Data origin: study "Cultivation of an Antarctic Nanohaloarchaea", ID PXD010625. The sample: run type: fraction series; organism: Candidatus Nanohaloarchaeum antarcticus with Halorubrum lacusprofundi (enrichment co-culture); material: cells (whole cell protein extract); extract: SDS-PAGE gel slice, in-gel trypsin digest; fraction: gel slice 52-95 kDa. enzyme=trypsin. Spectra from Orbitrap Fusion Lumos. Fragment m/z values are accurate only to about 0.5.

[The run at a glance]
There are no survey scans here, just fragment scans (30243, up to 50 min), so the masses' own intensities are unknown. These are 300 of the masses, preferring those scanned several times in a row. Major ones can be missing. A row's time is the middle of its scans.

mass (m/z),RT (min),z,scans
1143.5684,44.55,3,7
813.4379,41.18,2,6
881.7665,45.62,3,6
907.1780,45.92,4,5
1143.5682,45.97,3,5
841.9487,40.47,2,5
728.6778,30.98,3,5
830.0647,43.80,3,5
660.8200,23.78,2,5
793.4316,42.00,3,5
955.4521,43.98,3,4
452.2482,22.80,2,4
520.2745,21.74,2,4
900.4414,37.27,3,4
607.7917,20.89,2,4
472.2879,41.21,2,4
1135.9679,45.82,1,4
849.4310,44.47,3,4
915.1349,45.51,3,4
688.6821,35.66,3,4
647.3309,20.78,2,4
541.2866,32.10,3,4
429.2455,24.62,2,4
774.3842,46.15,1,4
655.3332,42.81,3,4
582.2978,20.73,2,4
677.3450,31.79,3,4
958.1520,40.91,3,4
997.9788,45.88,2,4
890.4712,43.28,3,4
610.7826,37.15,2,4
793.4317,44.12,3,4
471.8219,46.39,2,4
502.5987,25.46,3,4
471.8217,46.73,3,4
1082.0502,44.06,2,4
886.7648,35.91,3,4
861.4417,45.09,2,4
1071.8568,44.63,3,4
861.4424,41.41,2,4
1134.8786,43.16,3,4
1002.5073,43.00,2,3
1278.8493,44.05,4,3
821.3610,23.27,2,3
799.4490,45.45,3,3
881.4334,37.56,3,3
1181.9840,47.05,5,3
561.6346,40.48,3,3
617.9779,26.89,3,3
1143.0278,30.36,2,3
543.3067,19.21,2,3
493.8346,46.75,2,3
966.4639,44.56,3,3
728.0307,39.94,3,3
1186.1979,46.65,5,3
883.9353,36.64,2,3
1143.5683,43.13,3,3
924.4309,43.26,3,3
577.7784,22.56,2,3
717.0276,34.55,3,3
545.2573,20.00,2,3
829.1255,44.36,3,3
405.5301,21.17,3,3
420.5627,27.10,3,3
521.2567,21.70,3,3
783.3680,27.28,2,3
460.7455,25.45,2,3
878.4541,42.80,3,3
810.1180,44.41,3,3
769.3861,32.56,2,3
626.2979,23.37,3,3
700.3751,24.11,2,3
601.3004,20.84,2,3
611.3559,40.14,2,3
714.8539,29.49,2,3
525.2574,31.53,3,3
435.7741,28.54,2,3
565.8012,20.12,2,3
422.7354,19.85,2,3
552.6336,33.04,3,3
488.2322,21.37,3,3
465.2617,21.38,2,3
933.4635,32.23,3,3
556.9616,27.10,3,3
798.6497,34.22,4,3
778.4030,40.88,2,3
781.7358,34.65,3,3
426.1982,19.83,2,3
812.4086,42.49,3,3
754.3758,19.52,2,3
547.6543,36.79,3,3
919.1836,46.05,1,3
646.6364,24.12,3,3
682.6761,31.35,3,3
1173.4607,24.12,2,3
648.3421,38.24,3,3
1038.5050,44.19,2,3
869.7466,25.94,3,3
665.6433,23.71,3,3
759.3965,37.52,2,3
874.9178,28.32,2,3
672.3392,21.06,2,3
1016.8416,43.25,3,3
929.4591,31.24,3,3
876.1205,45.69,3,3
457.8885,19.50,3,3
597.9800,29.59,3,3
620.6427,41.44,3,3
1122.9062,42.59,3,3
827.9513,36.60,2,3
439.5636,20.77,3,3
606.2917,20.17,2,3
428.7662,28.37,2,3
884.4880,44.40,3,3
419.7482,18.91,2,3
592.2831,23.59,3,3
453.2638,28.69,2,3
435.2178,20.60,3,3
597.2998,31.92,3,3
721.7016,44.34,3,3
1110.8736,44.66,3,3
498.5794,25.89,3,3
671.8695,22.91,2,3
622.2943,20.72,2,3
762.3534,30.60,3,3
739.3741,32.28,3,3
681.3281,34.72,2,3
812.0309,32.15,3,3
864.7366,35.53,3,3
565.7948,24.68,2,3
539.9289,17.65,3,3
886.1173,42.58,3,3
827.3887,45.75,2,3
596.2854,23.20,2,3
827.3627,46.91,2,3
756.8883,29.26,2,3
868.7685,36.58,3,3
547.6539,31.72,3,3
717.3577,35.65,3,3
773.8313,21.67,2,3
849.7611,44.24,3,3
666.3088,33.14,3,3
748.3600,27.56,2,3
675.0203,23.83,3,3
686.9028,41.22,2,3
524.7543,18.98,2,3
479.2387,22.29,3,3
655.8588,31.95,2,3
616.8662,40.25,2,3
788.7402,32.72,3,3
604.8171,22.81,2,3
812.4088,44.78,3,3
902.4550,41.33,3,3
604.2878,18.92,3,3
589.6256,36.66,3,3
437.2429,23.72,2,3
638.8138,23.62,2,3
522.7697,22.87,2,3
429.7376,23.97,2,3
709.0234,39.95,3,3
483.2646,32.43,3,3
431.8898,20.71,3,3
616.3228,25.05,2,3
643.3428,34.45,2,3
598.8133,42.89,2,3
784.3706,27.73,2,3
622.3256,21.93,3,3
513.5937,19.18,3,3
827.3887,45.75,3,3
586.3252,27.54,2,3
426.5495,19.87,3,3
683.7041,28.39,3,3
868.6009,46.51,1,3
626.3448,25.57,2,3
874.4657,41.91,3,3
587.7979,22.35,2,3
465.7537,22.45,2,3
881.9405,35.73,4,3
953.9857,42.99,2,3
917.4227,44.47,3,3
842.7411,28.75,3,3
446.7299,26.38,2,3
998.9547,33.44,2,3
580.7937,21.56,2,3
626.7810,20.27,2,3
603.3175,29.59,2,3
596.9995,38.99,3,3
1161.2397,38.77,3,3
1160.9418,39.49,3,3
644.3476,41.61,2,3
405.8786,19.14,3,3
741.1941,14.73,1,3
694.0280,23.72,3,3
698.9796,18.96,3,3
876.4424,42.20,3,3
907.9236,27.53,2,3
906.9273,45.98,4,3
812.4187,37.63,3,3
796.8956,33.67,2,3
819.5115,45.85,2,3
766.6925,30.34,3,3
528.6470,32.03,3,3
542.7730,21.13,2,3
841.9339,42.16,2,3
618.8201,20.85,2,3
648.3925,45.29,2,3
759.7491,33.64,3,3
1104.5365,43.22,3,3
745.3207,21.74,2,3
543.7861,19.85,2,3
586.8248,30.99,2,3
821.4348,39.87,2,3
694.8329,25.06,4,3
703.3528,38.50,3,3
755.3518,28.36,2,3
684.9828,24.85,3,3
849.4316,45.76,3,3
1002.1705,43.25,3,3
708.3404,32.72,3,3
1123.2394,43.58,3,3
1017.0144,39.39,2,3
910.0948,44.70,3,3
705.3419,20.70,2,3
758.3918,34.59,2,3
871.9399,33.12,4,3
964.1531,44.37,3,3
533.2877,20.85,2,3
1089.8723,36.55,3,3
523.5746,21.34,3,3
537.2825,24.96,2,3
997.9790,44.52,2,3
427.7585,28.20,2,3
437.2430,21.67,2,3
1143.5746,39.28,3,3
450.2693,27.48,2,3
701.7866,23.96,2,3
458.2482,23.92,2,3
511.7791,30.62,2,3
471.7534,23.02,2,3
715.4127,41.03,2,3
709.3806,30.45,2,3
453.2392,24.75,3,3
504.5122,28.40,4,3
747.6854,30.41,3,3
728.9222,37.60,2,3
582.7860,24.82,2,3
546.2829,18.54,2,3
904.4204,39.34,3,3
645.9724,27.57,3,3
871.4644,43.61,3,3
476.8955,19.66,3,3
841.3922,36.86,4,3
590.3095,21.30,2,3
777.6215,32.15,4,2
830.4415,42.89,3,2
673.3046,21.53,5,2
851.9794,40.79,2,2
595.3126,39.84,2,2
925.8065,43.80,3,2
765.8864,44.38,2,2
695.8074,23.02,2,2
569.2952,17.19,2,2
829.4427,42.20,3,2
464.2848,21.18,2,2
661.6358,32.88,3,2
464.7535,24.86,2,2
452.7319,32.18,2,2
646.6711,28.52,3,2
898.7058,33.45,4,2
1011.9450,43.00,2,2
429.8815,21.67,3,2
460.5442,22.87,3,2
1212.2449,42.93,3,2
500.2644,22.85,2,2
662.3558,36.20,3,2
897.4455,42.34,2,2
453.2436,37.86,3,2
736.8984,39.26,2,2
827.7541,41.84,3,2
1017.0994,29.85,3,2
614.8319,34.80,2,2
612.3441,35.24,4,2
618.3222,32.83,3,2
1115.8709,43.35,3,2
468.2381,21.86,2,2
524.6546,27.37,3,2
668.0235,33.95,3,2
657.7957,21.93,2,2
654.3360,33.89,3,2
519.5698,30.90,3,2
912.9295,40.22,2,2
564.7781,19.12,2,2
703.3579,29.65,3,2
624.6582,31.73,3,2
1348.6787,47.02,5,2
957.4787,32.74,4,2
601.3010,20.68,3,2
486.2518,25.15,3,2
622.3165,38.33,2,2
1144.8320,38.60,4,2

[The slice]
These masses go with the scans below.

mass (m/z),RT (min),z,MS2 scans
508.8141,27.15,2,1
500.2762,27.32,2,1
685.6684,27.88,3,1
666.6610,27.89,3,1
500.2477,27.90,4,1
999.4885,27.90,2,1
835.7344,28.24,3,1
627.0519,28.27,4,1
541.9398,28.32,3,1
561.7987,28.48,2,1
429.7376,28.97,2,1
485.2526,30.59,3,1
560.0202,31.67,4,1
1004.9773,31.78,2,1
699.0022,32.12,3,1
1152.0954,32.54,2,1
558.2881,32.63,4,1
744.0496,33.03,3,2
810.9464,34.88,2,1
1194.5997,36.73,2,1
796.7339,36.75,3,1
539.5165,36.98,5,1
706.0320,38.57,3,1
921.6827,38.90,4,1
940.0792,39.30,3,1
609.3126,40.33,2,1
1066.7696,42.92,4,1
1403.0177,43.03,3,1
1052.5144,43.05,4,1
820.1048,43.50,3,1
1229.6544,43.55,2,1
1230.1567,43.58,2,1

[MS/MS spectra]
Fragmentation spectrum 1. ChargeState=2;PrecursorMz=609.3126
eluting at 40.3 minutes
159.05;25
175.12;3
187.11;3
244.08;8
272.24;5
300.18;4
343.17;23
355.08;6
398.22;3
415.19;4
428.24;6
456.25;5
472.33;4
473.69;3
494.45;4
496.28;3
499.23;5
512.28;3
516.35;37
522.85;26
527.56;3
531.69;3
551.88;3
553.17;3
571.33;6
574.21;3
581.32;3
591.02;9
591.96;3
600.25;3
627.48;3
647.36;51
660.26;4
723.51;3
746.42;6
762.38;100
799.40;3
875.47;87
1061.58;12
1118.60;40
Best match: VGWLDMPMLR, 99%
Fragment annotation:
159.05: imm W
175.12: y(1)
343.17: b(3)
428.24: a(4)
456.25: b(4)
499.23: y(4)-NH3
516.35: y(4)
571.33: b(5)
600.25: parent-H2O++
647.36: y(5)
762.38: y(6)
799.40: b(7)
875.47: y(7)
1061.58: y(8)
1118.60: y(9)

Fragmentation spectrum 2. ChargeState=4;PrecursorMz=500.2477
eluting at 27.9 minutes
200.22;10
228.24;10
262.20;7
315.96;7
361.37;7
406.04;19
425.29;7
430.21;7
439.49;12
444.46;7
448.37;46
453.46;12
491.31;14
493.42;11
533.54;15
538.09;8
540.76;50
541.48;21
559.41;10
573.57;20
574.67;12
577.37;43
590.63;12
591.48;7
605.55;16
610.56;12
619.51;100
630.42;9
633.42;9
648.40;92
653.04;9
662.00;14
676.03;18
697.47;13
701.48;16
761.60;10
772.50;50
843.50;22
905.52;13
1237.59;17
Best match: KGIGHPDSIC(cam)DGIAESVSR, 99%
Fragment annotation:
262.20: y(2)
361.37: y(3)
430.21: y(4)-H2O
444.46: b(9)-H2O++
448.37: y(4)
453.46: b(9)++
493.42: b(5)
533.54: b(10)++
559.41: y(5)-H2O
577.37: y(5)
610.56: b(12)-H2O++
619.51: b(12)++
630.42: y(6)-H2O
648.40: y(6)
676.03: b(13)++
761.60: y(7)
905.52: b(9)
1237.59: b(12)

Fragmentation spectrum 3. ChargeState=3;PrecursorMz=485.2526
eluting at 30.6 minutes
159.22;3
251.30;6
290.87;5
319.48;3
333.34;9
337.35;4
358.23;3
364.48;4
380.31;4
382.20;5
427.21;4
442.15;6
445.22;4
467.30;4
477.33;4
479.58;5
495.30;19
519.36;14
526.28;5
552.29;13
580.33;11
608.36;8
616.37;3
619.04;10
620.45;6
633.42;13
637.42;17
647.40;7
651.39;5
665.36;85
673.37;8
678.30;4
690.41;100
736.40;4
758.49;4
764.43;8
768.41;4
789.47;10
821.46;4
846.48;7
Best match: IHEDLGVGNWSVK, 99%
Fragment annotation:
159.22: imm W
251.30: b(2)
333.34: y(3) or b(6)++
380.31: b(3)
467.30: a(4)
477.33: b(4)-H2O
495.30: b(4)
519.36: y(4)
552.29: b(10)-H2O++
580.33: a(5)
608.36: b(5)
616.37: y(5)-NH3
633.42: y(5)
637.42: a(6)
647.40: b(6)-H2O
665.36: b(6)
673.37: y(6)-NH3
690.41: y(6)
764.43: b(7)
789.47: y(7)
821.46: b(8)
846.48: y(8)

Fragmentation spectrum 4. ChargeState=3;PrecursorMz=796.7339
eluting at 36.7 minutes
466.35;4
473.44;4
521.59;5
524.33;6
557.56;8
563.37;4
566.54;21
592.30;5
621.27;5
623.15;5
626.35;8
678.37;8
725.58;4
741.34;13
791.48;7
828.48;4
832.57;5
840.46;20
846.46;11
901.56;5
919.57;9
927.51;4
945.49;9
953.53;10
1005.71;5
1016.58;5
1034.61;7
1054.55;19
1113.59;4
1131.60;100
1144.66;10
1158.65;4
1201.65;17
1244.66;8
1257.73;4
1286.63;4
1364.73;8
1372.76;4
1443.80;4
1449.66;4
Best match: VFADTSPGAVAQIPDQLDVTGMR, 99%
Fragment annotation:
563.37: y(5)
566.54: y(10)++
621.27: b(6)
623.15: y(11)++
678.37: y(6)
791.48: y(7)
828.48: b(9)-H2O
846.46: b(9)
901.56: y(8)-H2O
919.57: y(8)
927.51: b(10)-H2O
945.49: b(10)
1034.61: y(9)
1113.59: y(10)-H2O
1131.60: y(10)
1144.66: b(12)
1244.66: y(11)
1257.73: b(13)
1372.76: y(12)
1443.80: y(13)

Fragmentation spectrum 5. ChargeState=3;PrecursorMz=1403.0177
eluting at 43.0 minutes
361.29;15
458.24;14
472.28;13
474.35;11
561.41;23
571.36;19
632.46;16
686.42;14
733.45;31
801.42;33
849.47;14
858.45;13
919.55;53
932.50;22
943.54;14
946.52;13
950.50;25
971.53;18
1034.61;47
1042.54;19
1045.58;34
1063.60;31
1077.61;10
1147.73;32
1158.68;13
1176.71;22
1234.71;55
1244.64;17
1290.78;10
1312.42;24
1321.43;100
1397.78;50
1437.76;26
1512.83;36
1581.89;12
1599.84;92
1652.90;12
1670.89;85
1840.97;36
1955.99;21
Best match: VTEQIYDTLINFEPGESTLTDGLASDYSLDGETASLTLK, 99%
Fragment annotation:
361.29: y(3)
458.24: b(4)
474.35: y(4)
561.41: y(5)
571.36: b(5)
632.46: y(6)
733.45: y(7)
849.47: b(7)
919.55: y(9)
932.50: b(8)-H2O
950.50: b(8)
1034.61: y(10)
1045.58: b(9)-H2O
1063.60: b(9)
1147.73: y(11)
1158.68: b(10)-H2O
1176.71: b(10)
1234.71: y(12)
1290.78: b(11)
1312.42: y(26)-H2O++
1321.43: y(26)++
1397.78: y(13)
1437.76: b(12)
1512.83: y(14)
1581.89: y(15)-H2O
1599.84: y(15)
1652.90: y(16)-H2O
1670.89: y(16)
1840.97: y(18)
1955.99: y(19)

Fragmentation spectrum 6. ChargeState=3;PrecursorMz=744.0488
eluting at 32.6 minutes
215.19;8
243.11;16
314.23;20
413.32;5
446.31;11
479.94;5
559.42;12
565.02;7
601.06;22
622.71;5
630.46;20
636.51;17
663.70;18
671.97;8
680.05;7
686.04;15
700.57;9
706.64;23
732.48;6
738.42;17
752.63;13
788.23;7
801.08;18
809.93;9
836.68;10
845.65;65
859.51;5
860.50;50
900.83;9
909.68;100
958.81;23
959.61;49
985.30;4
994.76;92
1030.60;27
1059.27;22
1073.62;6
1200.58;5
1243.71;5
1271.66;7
Best match: LEAVKADRDSDAVDDALASLR, 99%
Fragment annotation:
215.19: a(2)
243.11: b(2)
314.23: b(3)
413.32: b(4)
446.31: y(4)
559.42: y(5)
601.06: b(11)++
630.46: y(6)
636.51: b(12)++
663.70: y(19)+++
686.04: b(13)++
706.64: y(20)+++
738.42: parent-H2O+++
752.63: y(14)++
801.08: b(15)++ or y(15)-H2O++
809.93: y(15)++
836.68: b(16)++ or y(16)-H2O++
845.65: y(16)++
860.50: y(8)
909.68: y(17)++
958.81: y(18)++
959.61: y(9)
994.76: y(19)++
1030.60: y(10)
1059.27: y(20)++
1200.58: b(11)
1243.71: a(12)
1271.66: b(12)

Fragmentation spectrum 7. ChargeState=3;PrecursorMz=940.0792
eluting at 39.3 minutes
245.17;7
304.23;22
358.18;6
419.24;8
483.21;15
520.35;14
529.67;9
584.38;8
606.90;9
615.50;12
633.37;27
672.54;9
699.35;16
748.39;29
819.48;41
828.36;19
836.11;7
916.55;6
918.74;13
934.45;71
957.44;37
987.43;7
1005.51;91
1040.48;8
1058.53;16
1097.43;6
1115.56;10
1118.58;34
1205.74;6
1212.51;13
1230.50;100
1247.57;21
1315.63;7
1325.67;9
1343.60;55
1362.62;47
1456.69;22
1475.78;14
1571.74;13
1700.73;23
Best match: HDMVTDEETGDLLDELADADLTDER, 99%
Fragment annotation:
304.23: y(2)
419.24: y(3)
483.21: b(4)
520.35: y(4)
529.67: b(9)++
584.38: b(5)
606.90: b(11)-H2O++
633.37: y(5)
672.54: b(12)++
699.35: b(6)
748.39: y(6)
819.48: y(7)
828.36: b(7)
916.55: y(8)-H2O
934.45: y(8)
957.44: b(8)
1005.51: y(9)
1040.48: b(9)-H2O
1058.53: b(9)
1097.43: b(10)-H2O
1115.56: b(10)
1118.58: y(10)
1212.51: b(11)-H2O
1230.50: b(11)
1247.57: y(11)
1315.63: a(12)
1325.67: b(12)-H2O
1343.60: b(12)
1362.62: y(12)
1456.69: b(13)
1475.78: y(13)
1571.74: b(14)
1700.73: b(15)

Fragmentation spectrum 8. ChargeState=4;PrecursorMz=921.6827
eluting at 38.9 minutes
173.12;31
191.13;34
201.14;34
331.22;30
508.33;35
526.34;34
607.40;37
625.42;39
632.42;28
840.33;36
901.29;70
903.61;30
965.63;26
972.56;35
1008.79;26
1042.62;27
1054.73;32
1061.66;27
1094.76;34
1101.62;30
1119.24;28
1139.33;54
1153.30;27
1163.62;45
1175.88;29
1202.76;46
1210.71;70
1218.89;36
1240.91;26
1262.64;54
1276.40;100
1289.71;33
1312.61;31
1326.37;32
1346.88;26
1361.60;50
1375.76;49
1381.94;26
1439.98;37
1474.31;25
Best match: EAIETVAEYADEHSFIVSTEAEKAEQSLDAASATA, 60%
Fragment annotation:
173.12: a(2)
191.13: y(2)
201.14: b(2)
331.22: y(4)-H2O
526.34: b(5)-H2O
625.42: b(6)-H2O
903.61: b(16)++
1202.76: b(22)-H2O++
1262.64: y(13)
1375.76: b(25)++
1439.98: b(26)++
1474.31: b(27)-H2O++

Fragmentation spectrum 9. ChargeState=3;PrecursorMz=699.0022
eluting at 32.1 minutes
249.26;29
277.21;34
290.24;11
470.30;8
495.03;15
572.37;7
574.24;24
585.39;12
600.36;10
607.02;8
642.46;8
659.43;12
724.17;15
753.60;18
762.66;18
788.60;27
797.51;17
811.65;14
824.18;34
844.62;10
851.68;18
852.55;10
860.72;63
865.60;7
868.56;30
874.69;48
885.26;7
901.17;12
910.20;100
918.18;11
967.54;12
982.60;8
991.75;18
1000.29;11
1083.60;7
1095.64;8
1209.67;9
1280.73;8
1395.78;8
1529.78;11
Best match: LYATAEETLDGAVREADDR, 99%
Fragment annotation:
249.26: a(2)
277.21: b(2)
290.24: y(2)
495.03: y(9)++
574.24: b(11)-H2O++ or b(11)-NH3++
607.02: y(17)+++
659.43: y(12)++
724.17: y(13)++
788.60: y(14)++
824.18: y(15)++
860.72: y(7)
865.60: y(16)-H2O++
874.69: y(16)++
901.17: y(17)-H2O++
910.20: y(17)++
982.60: y(18)-H2O++
991.75: y(18)++

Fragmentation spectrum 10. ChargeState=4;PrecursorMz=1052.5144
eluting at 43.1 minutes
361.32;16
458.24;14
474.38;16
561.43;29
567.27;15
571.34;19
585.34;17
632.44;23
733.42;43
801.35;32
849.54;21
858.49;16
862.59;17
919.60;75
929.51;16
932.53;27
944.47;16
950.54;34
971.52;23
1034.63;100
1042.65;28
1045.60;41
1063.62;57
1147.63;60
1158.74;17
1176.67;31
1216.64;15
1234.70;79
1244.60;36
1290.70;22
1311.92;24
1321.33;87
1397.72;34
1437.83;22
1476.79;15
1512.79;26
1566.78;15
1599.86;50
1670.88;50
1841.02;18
Same neutral mass as scan 5, at another charge and at about the same time. The peaks in common include that scan's y(11), y(12), y(13), y(14), y(15), y(16), y(18) and y(26)++.
Best match: VTEQIYDTLINFEPGESTLTDGLASDYSLDGETASLTLK, 99%
Fragment annotation:
361.32: y(3)
458.24: b(4)
474.38: y(4)
561.43: y(5)
571.34: b(5)
632.44: y(6)
733.42: y(7)
849.54: b(7)
862.59: y(8)
919.60: y(9)
932.53: b(8)-H2O
950.54: b(8)
1034.63: y(10)
1045.60: b(9)-H2O
1063.62: b(9)
1147.63: y(11)
1158.74: b(10)-H2O
1176.67: b(10)
1216.64: y(12)-H2O
1234.70: y(12)
1244.60: y(24)++
1290.70: b(11)
1321.33: y(26)++
1397.72: y(13)
1437.83: b(12)
1512.79: y(14)
1566.78: b(13)
1599.86: y(15)
1670.88: y(16)
1841.02: y(18)

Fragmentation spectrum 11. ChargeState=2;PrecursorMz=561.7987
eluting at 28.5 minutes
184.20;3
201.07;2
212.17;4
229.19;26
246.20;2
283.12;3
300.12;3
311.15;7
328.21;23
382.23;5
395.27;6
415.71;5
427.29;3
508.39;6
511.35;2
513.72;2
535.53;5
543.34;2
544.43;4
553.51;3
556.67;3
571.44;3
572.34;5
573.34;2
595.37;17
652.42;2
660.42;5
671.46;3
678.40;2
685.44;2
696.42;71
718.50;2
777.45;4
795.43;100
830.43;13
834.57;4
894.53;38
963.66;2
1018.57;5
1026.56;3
Best match: NNVVTSIYGR, 99%
Fragment annotation:
201.07: a(2)
212.17: b(2)-NH3
229.19: b(2)
300.12: a(3)
311.15: b(3)-NH3
328.21: b(3)
395.27: y(3)
427.29: b(4)
508.39: y(4)
511.35: b(5)-NH3
595.37: y(5)
678.40: y(6)-H2O
696.42: y(6)
777.45: y(7)-H2O
795.43: y(7)
894.53: y(8)

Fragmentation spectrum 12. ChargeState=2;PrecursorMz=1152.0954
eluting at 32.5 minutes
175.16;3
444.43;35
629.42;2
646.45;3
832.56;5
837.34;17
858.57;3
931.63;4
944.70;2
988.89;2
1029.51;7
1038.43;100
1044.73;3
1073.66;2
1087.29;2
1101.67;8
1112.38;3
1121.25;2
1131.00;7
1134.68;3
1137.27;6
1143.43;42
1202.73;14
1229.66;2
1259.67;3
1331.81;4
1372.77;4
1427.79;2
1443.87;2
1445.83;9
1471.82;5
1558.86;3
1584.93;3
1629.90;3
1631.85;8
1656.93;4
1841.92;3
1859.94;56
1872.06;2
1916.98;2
Best match: LDVSSEARNEGTIVSVSDGIVR, 99%
Fragment annotation:
175.16: y(1)
444.43: y(4)
629.42: y(6)-NH3
646.45: y(6)
832.56: y(8)
837.34: y(16)++
858.57: b(8)
931.63: y(9)
944.70: a(9)
1038.43: y(20)++
1044.73: y(10)
1073.66: a(10)
1101.67: b(10)
1143.43: parent-H2O++
1202.73: y(12)
1259.67: b(12)
1331.81: y(13)
1372.77: b(13)
1427.79: y(14)-H2O
1443.87: a(14)
1445.83: y(14)
1471.82: b(14)
1558.86: b(15)
1584.93: y(15)-NH3
1629.90: a(16)
1841.92: b(18)-H2O
1859.94: b(18)
1872.06: y(18)-NH3
1916.98: b(19)

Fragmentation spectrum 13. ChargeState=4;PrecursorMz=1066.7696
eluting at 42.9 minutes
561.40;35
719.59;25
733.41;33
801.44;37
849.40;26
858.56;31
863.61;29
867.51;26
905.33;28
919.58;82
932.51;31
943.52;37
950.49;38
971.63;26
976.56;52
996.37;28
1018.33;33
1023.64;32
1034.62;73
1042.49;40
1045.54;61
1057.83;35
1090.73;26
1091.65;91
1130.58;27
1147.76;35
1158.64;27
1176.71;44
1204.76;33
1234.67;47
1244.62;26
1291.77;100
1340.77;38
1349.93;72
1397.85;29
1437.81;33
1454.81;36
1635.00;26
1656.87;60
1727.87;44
Best match: VTEQIYDTLINFEPGESTLTDGLASD(cam)YSLDGETASLTLK, 20%; alternatively VTEQIYDTLINFEPGESTLTDGLASDYSLDGE(cam)TASLTLK, 10%; alternatively VTEQIYDTLINFEPGESTLTDGLASDYSLD(cam)GETASLTLK, 5%
The fragments leave the site open.
Fragment annotation (top candidate):
561.40: y(5)
719.59: b(12)++
733.41: y(7)
849.40: b(7)
919.58: y(9)
932.51: b(8)-H2O
950.49: b(8)
1034.62: y(10)
1045.54: b(9)-H2O
1057.83: y(20)++
1130.58: y(11)-NH3
1147.76: y(11)
1158.64: b(10)-H2O
1176.71: b(10)
1234.67: y(12)
1349.93: y(26)++
1397.85: y(13)
1437.81: b(12)
1656.87: y(15)
1727.87: y(16)

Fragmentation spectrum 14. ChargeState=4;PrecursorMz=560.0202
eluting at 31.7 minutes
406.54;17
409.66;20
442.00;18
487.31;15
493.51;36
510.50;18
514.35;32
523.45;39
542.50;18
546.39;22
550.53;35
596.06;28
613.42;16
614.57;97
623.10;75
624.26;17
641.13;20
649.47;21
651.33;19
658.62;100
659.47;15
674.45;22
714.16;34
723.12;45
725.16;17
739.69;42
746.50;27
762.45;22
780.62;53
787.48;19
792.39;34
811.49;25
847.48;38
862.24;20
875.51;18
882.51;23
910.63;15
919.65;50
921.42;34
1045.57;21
Best match: LEGVDYDEAQAYAHELERK selected as M+1, 90%
Fragment annotation:
406.54: y(6)++
442.00: y(7)++
514.35: b(5)
523.45: y(8)++
613.42: y(15)+++
623.10: y(10)++
658.62: y(11)++
674.45: y(5)
723.12: y(12)++
780.62: y(13)++
792.39: b(7)
811.49: y(6)
862.24: y(14)++
882.51: y(7)
910.63: y(15)-H2O++
919.65: y(15)++
921.42: b(8)
1045.57: y(8)

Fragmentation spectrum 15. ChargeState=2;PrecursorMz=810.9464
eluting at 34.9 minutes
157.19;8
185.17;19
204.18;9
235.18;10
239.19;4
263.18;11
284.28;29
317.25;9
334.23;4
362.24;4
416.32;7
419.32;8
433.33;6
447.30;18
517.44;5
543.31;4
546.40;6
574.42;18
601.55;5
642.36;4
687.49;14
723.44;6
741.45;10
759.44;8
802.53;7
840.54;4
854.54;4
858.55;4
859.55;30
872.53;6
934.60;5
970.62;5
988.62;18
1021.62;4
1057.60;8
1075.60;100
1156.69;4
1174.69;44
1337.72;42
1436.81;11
Best match: AIVYVSEGDIGTVIGK, 99%
Fragment annotation:
157.19: a(2)
185.17: b(2)
204.18: y(2)
284.28: b(3)
317.25: y(3)
416.32: y(4)
419.32: a(4)
447.30: b(4)
517.44: y(5)
546.40: b(5)
574.42: y(6)
687.49: y(7)
859.55: y(9)
934.60: b(9)
970.62: y(10)-H2O
988.62: y(10)
1057.60: y(11)-H2O
1075.60: y(11)
1156.69: y(12)-H2O
1174.69: y(12)
1337.72: y(13)
1436.81: y(14)

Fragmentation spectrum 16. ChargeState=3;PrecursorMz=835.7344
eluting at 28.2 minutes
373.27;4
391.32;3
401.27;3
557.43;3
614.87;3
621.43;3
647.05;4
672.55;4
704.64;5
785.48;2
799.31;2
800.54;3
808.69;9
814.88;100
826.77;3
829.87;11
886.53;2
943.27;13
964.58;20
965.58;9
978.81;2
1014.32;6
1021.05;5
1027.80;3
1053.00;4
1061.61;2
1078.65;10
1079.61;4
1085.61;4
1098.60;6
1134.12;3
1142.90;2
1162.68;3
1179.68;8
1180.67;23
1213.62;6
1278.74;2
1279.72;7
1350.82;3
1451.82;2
Best match: REDVVTVSPDDTVREADAVM(ox)ER, 90%
Fragment annotation:
373.27: a(3)
401.27: b(3)
621.43: y(5)
647.05: y(11)++
704.64: y(12)++
785.48: b(14)++
799.31: b(7)
829.87: parent-H2O+++
886.53: b(8)
943.27: b(17)++
1053.00: y(19)++
1098.60: b(10)
1213.62: b(11)

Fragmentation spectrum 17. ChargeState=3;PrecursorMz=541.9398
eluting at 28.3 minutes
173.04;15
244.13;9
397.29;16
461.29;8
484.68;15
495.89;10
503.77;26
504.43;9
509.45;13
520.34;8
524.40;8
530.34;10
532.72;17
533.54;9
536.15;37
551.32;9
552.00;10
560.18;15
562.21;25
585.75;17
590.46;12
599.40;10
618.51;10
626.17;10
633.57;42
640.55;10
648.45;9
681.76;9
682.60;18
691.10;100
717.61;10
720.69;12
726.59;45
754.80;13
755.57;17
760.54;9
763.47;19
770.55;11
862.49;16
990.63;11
Best match: DGADFQKVDKIMEK, 99%
Fragment annotation:
173.04: b(2)
244.13: b(3)
461.29: y(11)+++
495.89: y(8)++
503.77: y(13)+++
520.34: y(4)
536.15: parent-H2O+++
560.18: y(9)++
633.57: y(10)++
648.45: y(5)
691.10: y(11)++
726.59: y(12)++
754.80: y(13)++
763.47: y(6)
862.49: y(7)
990.63: y(8)

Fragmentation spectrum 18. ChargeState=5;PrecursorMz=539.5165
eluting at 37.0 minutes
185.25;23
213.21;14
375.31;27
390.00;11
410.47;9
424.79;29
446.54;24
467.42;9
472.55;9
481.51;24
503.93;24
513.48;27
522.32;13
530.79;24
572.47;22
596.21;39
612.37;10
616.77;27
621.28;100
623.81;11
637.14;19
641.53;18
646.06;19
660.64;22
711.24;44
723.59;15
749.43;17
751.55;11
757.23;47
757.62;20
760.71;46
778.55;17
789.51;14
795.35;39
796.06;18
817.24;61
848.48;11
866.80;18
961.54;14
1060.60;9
Best match: VLPNTGLEHVIVTEIADLHKPLKR selected as M+1, 99%
Fragment annotation:
185.25: a(2)
213.21: b(2)
390.00: y(6)++
446.54: y(7)++
481.51: b(9)++
503.93: y(8)++
513.48: y(4)
530.79: b(10)++
596.21: y(10)++
623.81: y(16)+++
637.14: b(12)++
641.53: y(5)
660.64: y(11)++
711.24: y(12)++
723.59: y(19)+++
757.23: y(20)+++
760.71: y(13)++
778.55: y(6)
795.35: y(21)+++
817.24: y(14)++
866.80: y(15)++
961.54: b(9)
1060.60: b(10)

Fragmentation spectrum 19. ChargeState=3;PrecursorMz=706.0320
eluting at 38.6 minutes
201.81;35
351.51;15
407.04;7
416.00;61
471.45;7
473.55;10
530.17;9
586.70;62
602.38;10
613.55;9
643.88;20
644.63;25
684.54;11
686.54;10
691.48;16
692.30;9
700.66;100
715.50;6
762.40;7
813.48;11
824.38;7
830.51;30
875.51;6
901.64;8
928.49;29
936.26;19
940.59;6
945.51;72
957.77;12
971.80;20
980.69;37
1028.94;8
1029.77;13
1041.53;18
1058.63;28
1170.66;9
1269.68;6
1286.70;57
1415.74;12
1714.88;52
Best match: RGTGVMLDDLLDEAIDRAR, 99%
Fragment annotation:
201.81: y(3)++
351.51: y(6)++
416.00: b(8)++ or y(7)++
471.45: b(5)
473.55: b(9)++ or y(8)++
530.17: y(9)++ or b(10)++
586.70: y(10)++ or b(11)++
602.38: b(6)
643.88: y(11)++ or b(12)++
715.50: b(7)
813.48: b(8)-NH3 or y(7)-NH3
830.51: y(7) or b(8)
901.64: y(16)++
928.49: y(8)-NH3 or b(9)-NH3
936.26: b(17)++
945.51: y(8) or b(9)
971.80: b(18)++ or y(18)-H2O++
980.69: y(18)++
1041.53: b(10)-NH3 or y(9)-NH3
1058.63: y(9) or b(10)
1286.70: y(11) or b(12)
1415.74: b(13)
1714.88: b(16)

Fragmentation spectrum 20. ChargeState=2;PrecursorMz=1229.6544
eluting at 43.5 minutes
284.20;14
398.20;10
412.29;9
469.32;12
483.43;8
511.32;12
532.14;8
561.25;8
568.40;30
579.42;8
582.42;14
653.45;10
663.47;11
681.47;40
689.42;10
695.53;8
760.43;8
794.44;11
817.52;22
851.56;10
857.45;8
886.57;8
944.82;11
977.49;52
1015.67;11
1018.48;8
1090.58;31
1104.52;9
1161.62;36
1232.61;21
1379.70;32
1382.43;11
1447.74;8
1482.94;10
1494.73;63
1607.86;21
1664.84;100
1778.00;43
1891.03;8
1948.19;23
Best match: AVIVGAGLLGIDFAAIC(cam)GAQDVEAK, 99%
Fragment annotation:
284.20: b(3)
412.29: a(5)
483.43: a(6)
511.32: b(6)
561.25: y(5)
568.40: b(7)
653.45: a(8)
663.47: b(8)-H2O
681.47: b(8)
689.42: y(6)
760.43: y(7)
794.44: b(9)
817.52: y(8)
851.56: b(10)
977.49: y(9)
1090.58: y(10)
1161.62: y(11)
1232.61: y(12)
1379.70: y(13)
1494.73: y(14)
1607.86: y(15)
1664.84: y(16)
1778.00: y(17)
1891.03: y(18)
1948.19: y(19)

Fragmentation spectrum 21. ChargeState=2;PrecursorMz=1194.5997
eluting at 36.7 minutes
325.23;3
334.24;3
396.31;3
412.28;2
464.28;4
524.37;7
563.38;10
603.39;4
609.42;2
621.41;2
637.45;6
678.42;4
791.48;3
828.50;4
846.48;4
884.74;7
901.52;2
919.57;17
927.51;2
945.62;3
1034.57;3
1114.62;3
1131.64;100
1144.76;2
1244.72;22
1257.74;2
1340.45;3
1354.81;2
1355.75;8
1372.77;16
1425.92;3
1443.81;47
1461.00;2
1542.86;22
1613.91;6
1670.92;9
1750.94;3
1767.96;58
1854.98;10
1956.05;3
Same neutral mass as scan 4, at another charge and at about the same time. Recurring here: scan 4's y(6), y(7), y(8), y(9), y(10), y(11), y(12) and y(13).
Best match: VFADTSPGAVAQIPDQLDVTGMR, 99%
Fragment annotation:
464.28: y(4)
563.38: y(5)
603.39: b(6)-H2O
621.41: b(6)
678.42: y(6)
791.48: y(7)
828.50: b(9)-H2O
846.48: b(9)
884.74: y(17)++
901.52: y(8)-H2O
919.57: y(8)
927.51: b(10)-H2O
945.62: b(10)
1034.57: y(9)
1114.62: y(10)-NH3
1131.64: y(10)
1144.76: b(12)
1244.72: y(11)
1257.74: b(13)
1354.81: b(14)
1355.75: y(12)-NH3
1372.77: y(12)
1425.92: y(13)-H2O
1443.81: y(13)
1542.86: y(14)
1613.91: y(15)
1670.92: y(16)
1750.94: y(17)-NH3
1767.96: y(17)
1854.98: y(18)
1956.05: y(19)

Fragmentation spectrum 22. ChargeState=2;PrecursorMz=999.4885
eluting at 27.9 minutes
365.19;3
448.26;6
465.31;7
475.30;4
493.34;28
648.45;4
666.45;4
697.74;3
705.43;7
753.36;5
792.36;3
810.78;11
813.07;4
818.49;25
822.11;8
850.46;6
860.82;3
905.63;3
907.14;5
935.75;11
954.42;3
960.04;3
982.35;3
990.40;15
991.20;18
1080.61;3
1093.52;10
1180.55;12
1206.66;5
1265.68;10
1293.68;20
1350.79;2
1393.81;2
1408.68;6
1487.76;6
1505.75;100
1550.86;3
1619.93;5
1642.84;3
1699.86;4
Same neutral mass as scan 2, at another charge and at about the same time. The peaks in common include that scan's b(5), b(9), y(4) and y(6).
Best match: KGIGHPDSIC(cam)DGIAESVSR, 99%
Fragment annotation:
448.26: y(4)
465.31: a(5)
475.30: b(5)-H2O
493.34: b(5)
648.45: y(6)
705.43: b(7)
753.36: y(14)++
792.36: b(8)
813.07: y(15)-H2O++
818.49: y(8)
822.11: y(15)++
850.46: y(16)++
905.63: b(9)
907.14: y(17)++
935.75: y(18)++
990.40: parent-H2O++
1093.52: y(10)
1180.55: b(11)
1206.66: y(11)
1293.68: y(12)
1350.79: b(13)
1393.81: a(14)
1408.68: y(13)
1487.76: y(14)-H2O
1505.75: y(14)
1550.86: b(15)
1619.93: b(16)-H2O
1642.84: y(15)
1699.86: y(16)

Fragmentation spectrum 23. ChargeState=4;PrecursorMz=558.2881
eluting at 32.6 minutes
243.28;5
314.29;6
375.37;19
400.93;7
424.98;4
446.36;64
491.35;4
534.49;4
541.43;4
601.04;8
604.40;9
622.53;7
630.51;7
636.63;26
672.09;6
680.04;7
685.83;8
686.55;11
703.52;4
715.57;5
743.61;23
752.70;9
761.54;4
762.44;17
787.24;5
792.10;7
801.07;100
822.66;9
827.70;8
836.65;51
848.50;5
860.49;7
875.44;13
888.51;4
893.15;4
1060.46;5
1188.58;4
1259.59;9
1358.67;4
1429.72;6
Same neutral mass as scan 6, in a different charge state and at about the same time. Recurring here: scan 6's b(2), b(3), b(11)++, b(12)++, y(4), y(6), y(8) and y(14)++.
Best match: LEAVKADRDSDAVDDALASLR, 99%
Fragment annotation:
243.28: b(2)
314.29: b(3)
375.37: y(3)
446.36: y(4)
601.04: b(11)++
630.51: y(6)
636.63: b(12)++
743.61: b(14)++ or y(14)-H2O++
752.70: y(14)++
792.10: b(15)-H2O++
801.07: b(15)++
827.70: b(16)-H2O++
836.65: b(16)++
860.49: y(8)
893.15: b(17)++

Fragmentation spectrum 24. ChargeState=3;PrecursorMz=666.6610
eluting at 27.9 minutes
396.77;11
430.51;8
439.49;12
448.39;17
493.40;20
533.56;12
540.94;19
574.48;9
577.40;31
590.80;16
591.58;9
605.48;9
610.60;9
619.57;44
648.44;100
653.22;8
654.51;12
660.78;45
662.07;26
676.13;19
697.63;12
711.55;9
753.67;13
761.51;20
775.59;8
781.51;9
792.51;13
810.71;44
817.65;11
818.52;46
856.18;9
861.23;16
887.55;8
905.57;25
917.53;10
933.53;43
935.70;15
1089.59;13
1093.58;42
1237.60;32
The same neutral mass as scan 2, at another charge and at about the same time. Recurring here: that scan's b(10)++, b(12), b(12)++, b(13)++, y(4), y(5), y(6) and y(7).
Best match: KGIGHPDSIC(cam)DGIAESVSR, 99%
Fragment annotation:
396.77: b(8)++
448.39: y(4)
493.40: b(5)
533.56: b(10)++
577.40: y(5)
590.80: b(11)++
610.60: b(12)-H2O++
619.57: b(12)++
648.44: y(6)
660.78: parent-H2O+++
676.13: b(13)++
711.55: b(14)++
753.67: y(14)++
761.51: y(7)
775.59: b(8)-NH3
792.51: b(8)
810.71: b(16)-H2O++
818.52: y(8)
887.55: b(9)-H2O
905.57: b(9)
933.53: y(9)
935.70: y(18)++
1093.58: y(10)
1237.60: b(12)

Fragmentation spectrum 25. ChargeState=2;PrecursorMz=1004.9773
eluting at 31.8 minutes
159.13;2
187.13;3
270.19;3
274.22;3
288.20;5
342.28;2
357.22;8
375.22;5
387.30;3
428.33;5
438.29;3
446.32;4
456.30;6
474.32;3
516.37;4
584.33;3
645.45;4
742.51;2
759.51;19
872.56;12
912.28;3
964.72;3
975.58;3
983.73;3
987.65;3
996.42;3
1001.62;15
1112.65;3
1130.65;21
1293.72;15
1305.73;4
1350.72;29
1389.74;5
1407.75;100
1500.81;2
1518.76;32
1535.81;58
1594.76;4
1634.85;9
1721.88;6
Best match: TGESVQGGYEEINEEIVR, 99%
Fragment annotation:
159.13: b(2)
270.19: b(3)-H2O
274.22: y(2)
288.20: b(3)
357.22: b(4)-H2O
375.22: b(4)
387.30: y(3)
446.32: a(5)
456.30: b(5)-H2O
474.32: b(5)
516.37: y(4)
584.33: b(6)-H2O
645.45: y(5)
742.51: y(6)-NH3
759.51: y(6)
872.56: y(7)
983.73: y(8)-H2O
1001.62: y(8)
1112.65: y(9)-H2O
1130.65: y(9)
1293.72: y(10)
1350.72: y(11)
1389.74: y(12)-H2O
1407.75: y(12)
1518.76: y(13)-NH3
1535.81: y(13)
1594.76: a(15)
1634.85: y(14)
1721.88: y(15)

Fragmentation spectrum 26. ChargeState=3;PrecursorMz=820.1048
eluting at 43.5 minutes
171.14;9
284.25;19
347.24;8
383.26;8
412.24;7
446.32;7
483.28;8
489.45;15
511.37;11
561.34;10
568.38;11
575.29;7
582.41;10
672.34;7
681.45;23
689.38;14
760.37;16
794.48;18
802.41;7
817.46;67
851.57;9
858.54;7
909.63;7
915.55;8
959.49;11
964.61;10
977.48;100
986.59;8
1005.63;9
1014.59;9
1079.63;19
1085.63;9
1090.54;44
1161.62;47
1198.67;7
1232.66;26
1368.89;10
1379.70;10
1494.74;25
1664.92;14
The same neutral mass as scan 20, at another charge and at about the same time. Shared peaks include that scan's y(8), y(9), y(10), y(11), y(12), y(13), y(14) and y(16).
Best match: AVIVGAGLLGIDFAAIC(cam)GAQDVEAK, 99%
Fragment annotation:
171.14: b(2)
284.25: b(3)
347.24: y(3)
383.26: b(4)
412.24: a(5)
446.32: y(4)
483.28: a(6) or b(11)++
489.45: y(9)++
511.37: b(6)
561.34: y(5)
568.38: b(7)
672.34: y(6)-NH3
681.45: b(8)
689.38: y(6)
760.37: y(7)
794.48: b(9)
817.46: y(8)
851.57: b(10)
959.49: y(9)-H2O
964.61: b(11)
977.48: y(9)
1090.54: y(10)
1161.62: y(11)
1198.67: a(13)
1232.66: y(12)
1368.89: b(15)
1379.70: y(13)
1494.74: y(14)
1664.92: y(16)

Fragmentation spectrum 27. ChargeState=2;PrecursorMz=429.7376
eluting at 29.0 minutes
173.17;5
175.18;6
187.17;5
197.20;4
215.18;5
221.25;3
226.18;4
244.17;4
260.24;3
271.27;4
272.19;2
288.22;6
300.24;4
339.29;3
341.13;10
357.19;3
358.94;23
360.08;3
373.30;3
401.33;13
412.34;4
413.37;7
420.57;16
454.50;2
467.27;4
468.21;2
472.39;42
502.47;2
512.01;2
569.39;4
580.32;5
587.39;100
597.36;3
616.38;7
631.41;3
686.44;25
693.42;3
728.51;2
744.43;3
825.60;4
Best match: GDVDALIR, 98%
Fragment annotation:
173.17: b(2)
175.18: y(1)
244.17: a(3)
271.27: y(2)-NH3
272.19: b(3)
288.22: y(2)
401.33: y(3)
420.57: parent-H2O++
472.39: y(4)
569.39: y(5)-H2O
587.39: y(5)
686.44: y(6)

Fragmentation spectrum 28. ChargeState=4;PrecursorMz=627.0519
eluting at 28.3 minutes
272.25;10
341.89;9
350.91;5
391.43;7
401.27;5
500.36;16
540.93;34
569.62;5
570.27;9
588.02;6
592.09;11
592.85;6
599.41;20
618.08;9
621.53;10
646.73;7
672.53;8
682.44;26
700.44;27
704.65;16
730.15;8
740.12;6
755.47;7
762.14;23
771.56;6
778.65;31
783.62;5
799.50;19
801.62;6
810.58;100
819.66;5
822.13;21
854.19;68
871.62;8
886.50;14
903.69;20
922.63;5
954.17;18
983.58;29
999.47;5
The same neutral mass as scan 16, in a different charge state and at about the same time. The peaks in common include scan 16's b(3), b(7), b(8), y(5) and y(12)++.
Best match: REDVVTVSPDDTVREADAVM(ox)ER, 99%
Fragment annotation:
350.91: b(6)++
401.27: b(3)
500.36: b(4)
540.93: y(14)+++
599.41: b(5)
621.53: y(5)
672.53: a(6)
682.44: b(6)-H2O
700.44: b(6)
704.65: y(12)++
762.14: y(13)++
771.56: a(7)
799.50: b(7)
801.62: y(14)-H2O++
810.58: y(14)++
854.19: y(15)++
886.50: b(8)
903.69: y(16)++
954.17: y(17)++
983.58: b(9)

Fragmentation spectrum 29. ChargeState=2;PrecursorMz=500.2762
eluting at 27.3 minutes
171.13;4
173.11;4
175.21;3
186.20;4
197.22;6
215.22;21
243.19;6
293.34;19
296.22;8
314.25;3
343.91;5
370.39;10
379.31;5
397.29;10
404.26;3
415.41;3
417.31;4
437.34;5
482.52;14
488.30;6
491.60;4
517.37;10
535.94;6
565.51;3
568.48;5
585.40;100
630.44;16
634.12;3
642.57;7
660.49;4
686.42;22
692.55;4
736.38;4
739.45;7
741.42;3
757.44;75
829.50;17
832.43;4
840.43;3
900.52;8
Best match: EIATPALER, 95%
Fragment annotation:
175.21: y(1)
215.22: a(2)
243.19: b(2)
293.34: y(5)++
296.22: b(3)-H2O
314.25: b(3)
343.91: y(6)++
370.39: y(7)-H2O++
379.31: y(7)++
397.29: b(4)-H2O
415.41: b(4)
417.31: y(3)
488.30: y(4)
585.40: y(5)
686.42: y(6)
739.45: y(7)-H2O
757.44: y(7)

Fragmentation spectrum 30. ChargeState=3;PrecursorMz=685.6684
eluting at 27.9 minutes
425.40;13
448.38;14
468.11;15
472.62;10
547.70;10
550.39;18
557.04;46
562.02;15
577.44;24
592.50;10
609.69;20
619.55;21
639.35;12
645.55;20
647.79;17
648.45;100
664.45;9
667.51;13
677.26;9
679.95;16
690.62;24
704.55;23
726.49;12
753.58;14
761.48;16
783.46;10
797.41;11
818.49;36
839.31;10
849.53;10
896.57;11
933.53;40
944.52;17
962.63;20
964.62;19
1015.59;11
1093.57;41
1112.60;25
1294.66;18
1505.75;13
Best match: (cam)-KGIGHPDSIC(cam)DGIAESVSR, 40%; alternatively KGIGH(cam)PDSIC(cam)DGIAESVSR, 25%
The fragments leave the site open.
Fragment annotation (top candidate):
425.40: b(8)++
448.38: y(4)
550.39: b(5)
562.02: b(10)++
577.44: y(5)
619.55: b(11)++
647.79: b(12)++ or y(12)++
648.45: y(6)
679.95: parent-H2O+++
704.55: b(13)++
753.58: y(14)++
761.48: y(7)
818.49: y(8)
849.53: b(8)
933.53: y(9)
962.63: b(9)
1093.57: y(10)
1294.66: b(12)
1505.75: y(14)

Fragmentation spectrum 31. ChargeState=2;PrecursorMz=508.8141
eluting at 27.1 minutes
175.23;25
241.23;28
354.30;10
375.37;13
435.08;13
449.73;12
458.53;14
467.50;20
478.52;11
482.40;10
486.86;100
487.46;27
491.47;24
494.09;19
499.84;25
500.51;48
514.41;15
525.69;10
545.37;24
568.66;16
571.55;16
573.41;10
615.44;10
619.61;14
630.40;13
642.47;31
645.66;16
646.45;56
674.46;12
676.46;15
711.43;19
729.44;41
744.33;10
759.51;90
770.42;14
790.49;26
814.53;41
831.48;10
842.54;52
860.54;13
Best match: TRITGISLR, 98%
Fragment annotation:
175.23: y(1)
241.23: b(2)-NH3
354.30: b(3)-NH3
375.37: y(3)
458.53: y(8)++
499.84: parent-H2O++
545.37: y(5)
642.47: b(6)
646.45: y(6)
711.43: b(7)-H2O
729.44: b(7)
759.51: y(7)
842.54: b(8)

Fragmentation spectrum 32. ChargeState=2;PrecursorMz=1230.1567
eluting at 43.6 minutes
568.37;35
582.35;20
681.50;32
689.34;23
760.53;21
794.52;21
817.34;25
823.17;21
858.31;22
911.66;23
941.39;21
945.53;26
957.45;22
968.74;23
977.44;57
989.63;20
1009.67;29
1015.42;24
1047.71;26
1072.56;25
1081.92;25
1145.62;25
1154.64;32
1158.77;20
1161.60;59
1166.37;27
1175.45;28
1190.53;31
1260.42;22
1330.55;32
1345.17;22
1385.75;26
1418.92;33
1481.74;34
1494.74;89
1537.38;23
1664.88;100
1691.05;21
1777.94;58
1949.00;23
Best match: AVIVGAGLLGIDFAAIC(cam)GAQDVEAK selected as M+1, 90%
Fragment annotation:
568.37: b(7)
681.50: b(8)
689.34: y(6)
760.53: y(7)
794.52: b(9)
817.34: y(8)
977.44: y(9)
1072.56: y(10)-H2O
1161.60: y(11)
1494.74: y(14)
1664.88: y(16)
1777.94: y(17)

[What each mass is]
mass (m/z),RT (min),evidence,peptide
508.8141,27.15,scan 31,TRITGISLR
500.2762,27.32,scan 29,EIATPALER
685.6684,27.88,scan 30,(cam)-KGIGHPDSIC(cam)DGIAESVSR (only a guess)
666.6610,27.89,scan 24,KGIGHPDSIC(cam)DGIAESVSR
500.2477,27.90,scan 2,KGIGHPDSIC(cam)DGIAESVSR
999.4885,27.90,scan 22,KGIGHPDSIC(cam)DGIAESVSR
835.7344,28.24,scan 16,REDVVTVSPDDTVREADAVM(ox)ER
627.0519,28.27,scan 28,REDVVTVSPDDTVREADAVM(ox)ER
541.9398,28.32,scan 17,DGADFQKVDKIMEK
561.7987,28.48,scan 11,NNVVTSIYGR
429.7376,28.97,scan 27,GDVDALIR
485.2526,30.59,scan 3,IHEDLGVGNWSVK
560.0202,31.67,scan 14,LEGVDYDEAQAYAHELERK selected as M+1
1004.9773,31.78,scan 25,TGESVQGGYEEINEEIVR
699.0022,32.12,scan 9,LYATAEETLDGAVREADDR
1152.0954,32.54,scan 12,LDVSSEARNEGTIVSVSDGIVR
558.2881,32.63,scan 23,LEAVKADRDSDAVDDALASLR
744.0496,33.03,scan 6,LEAVKADRDSDAVDDALASLR
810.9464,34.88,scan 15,AIVYVSEGDIGTVIGK
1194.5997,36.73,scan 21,VFADTSPGAVAQIPDQLDVTGMR
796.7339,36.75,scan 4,VFADTSPGAVAQIPDQLDVTGMR
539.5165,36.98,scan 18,VLPNTGLEHVIVTEIADLHKPLKR selected as M+1
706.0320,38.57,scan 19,RGTGVMLDDLLDEAIDRAR
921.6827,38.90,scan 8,EAIETVAEYADEHSFIVSTEAEKAEQSLDAASATA (uncertain)
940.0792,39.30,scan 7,HDMVTDEETGDLLDELADADLTDER
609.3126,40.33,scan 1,VGWLDMPMLR
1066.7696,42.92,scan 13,VTEQIYDTLINFEPGESTLTDGLASD(cam)YSLDGETASLTLK (only a guess)
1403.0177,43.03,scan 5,VTEQIYDTLINFEPGESTLTDGLASDYSLDGETASLTLK
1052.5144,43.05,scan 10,VTEQIYDTLINFEPGESTLTDGLASDYSLDGETASLTLK
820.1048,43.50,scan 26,AVIVGAGLLGIDFAAIC(cam)GAQDVEAK
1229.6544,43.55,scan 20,AVIVGAGLLGIDFAAIC(cam)GAQDVEAK
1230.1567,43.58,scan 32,AVIVGAGLLGIDFAAIC(cam)GAQDVEAK selected as M+1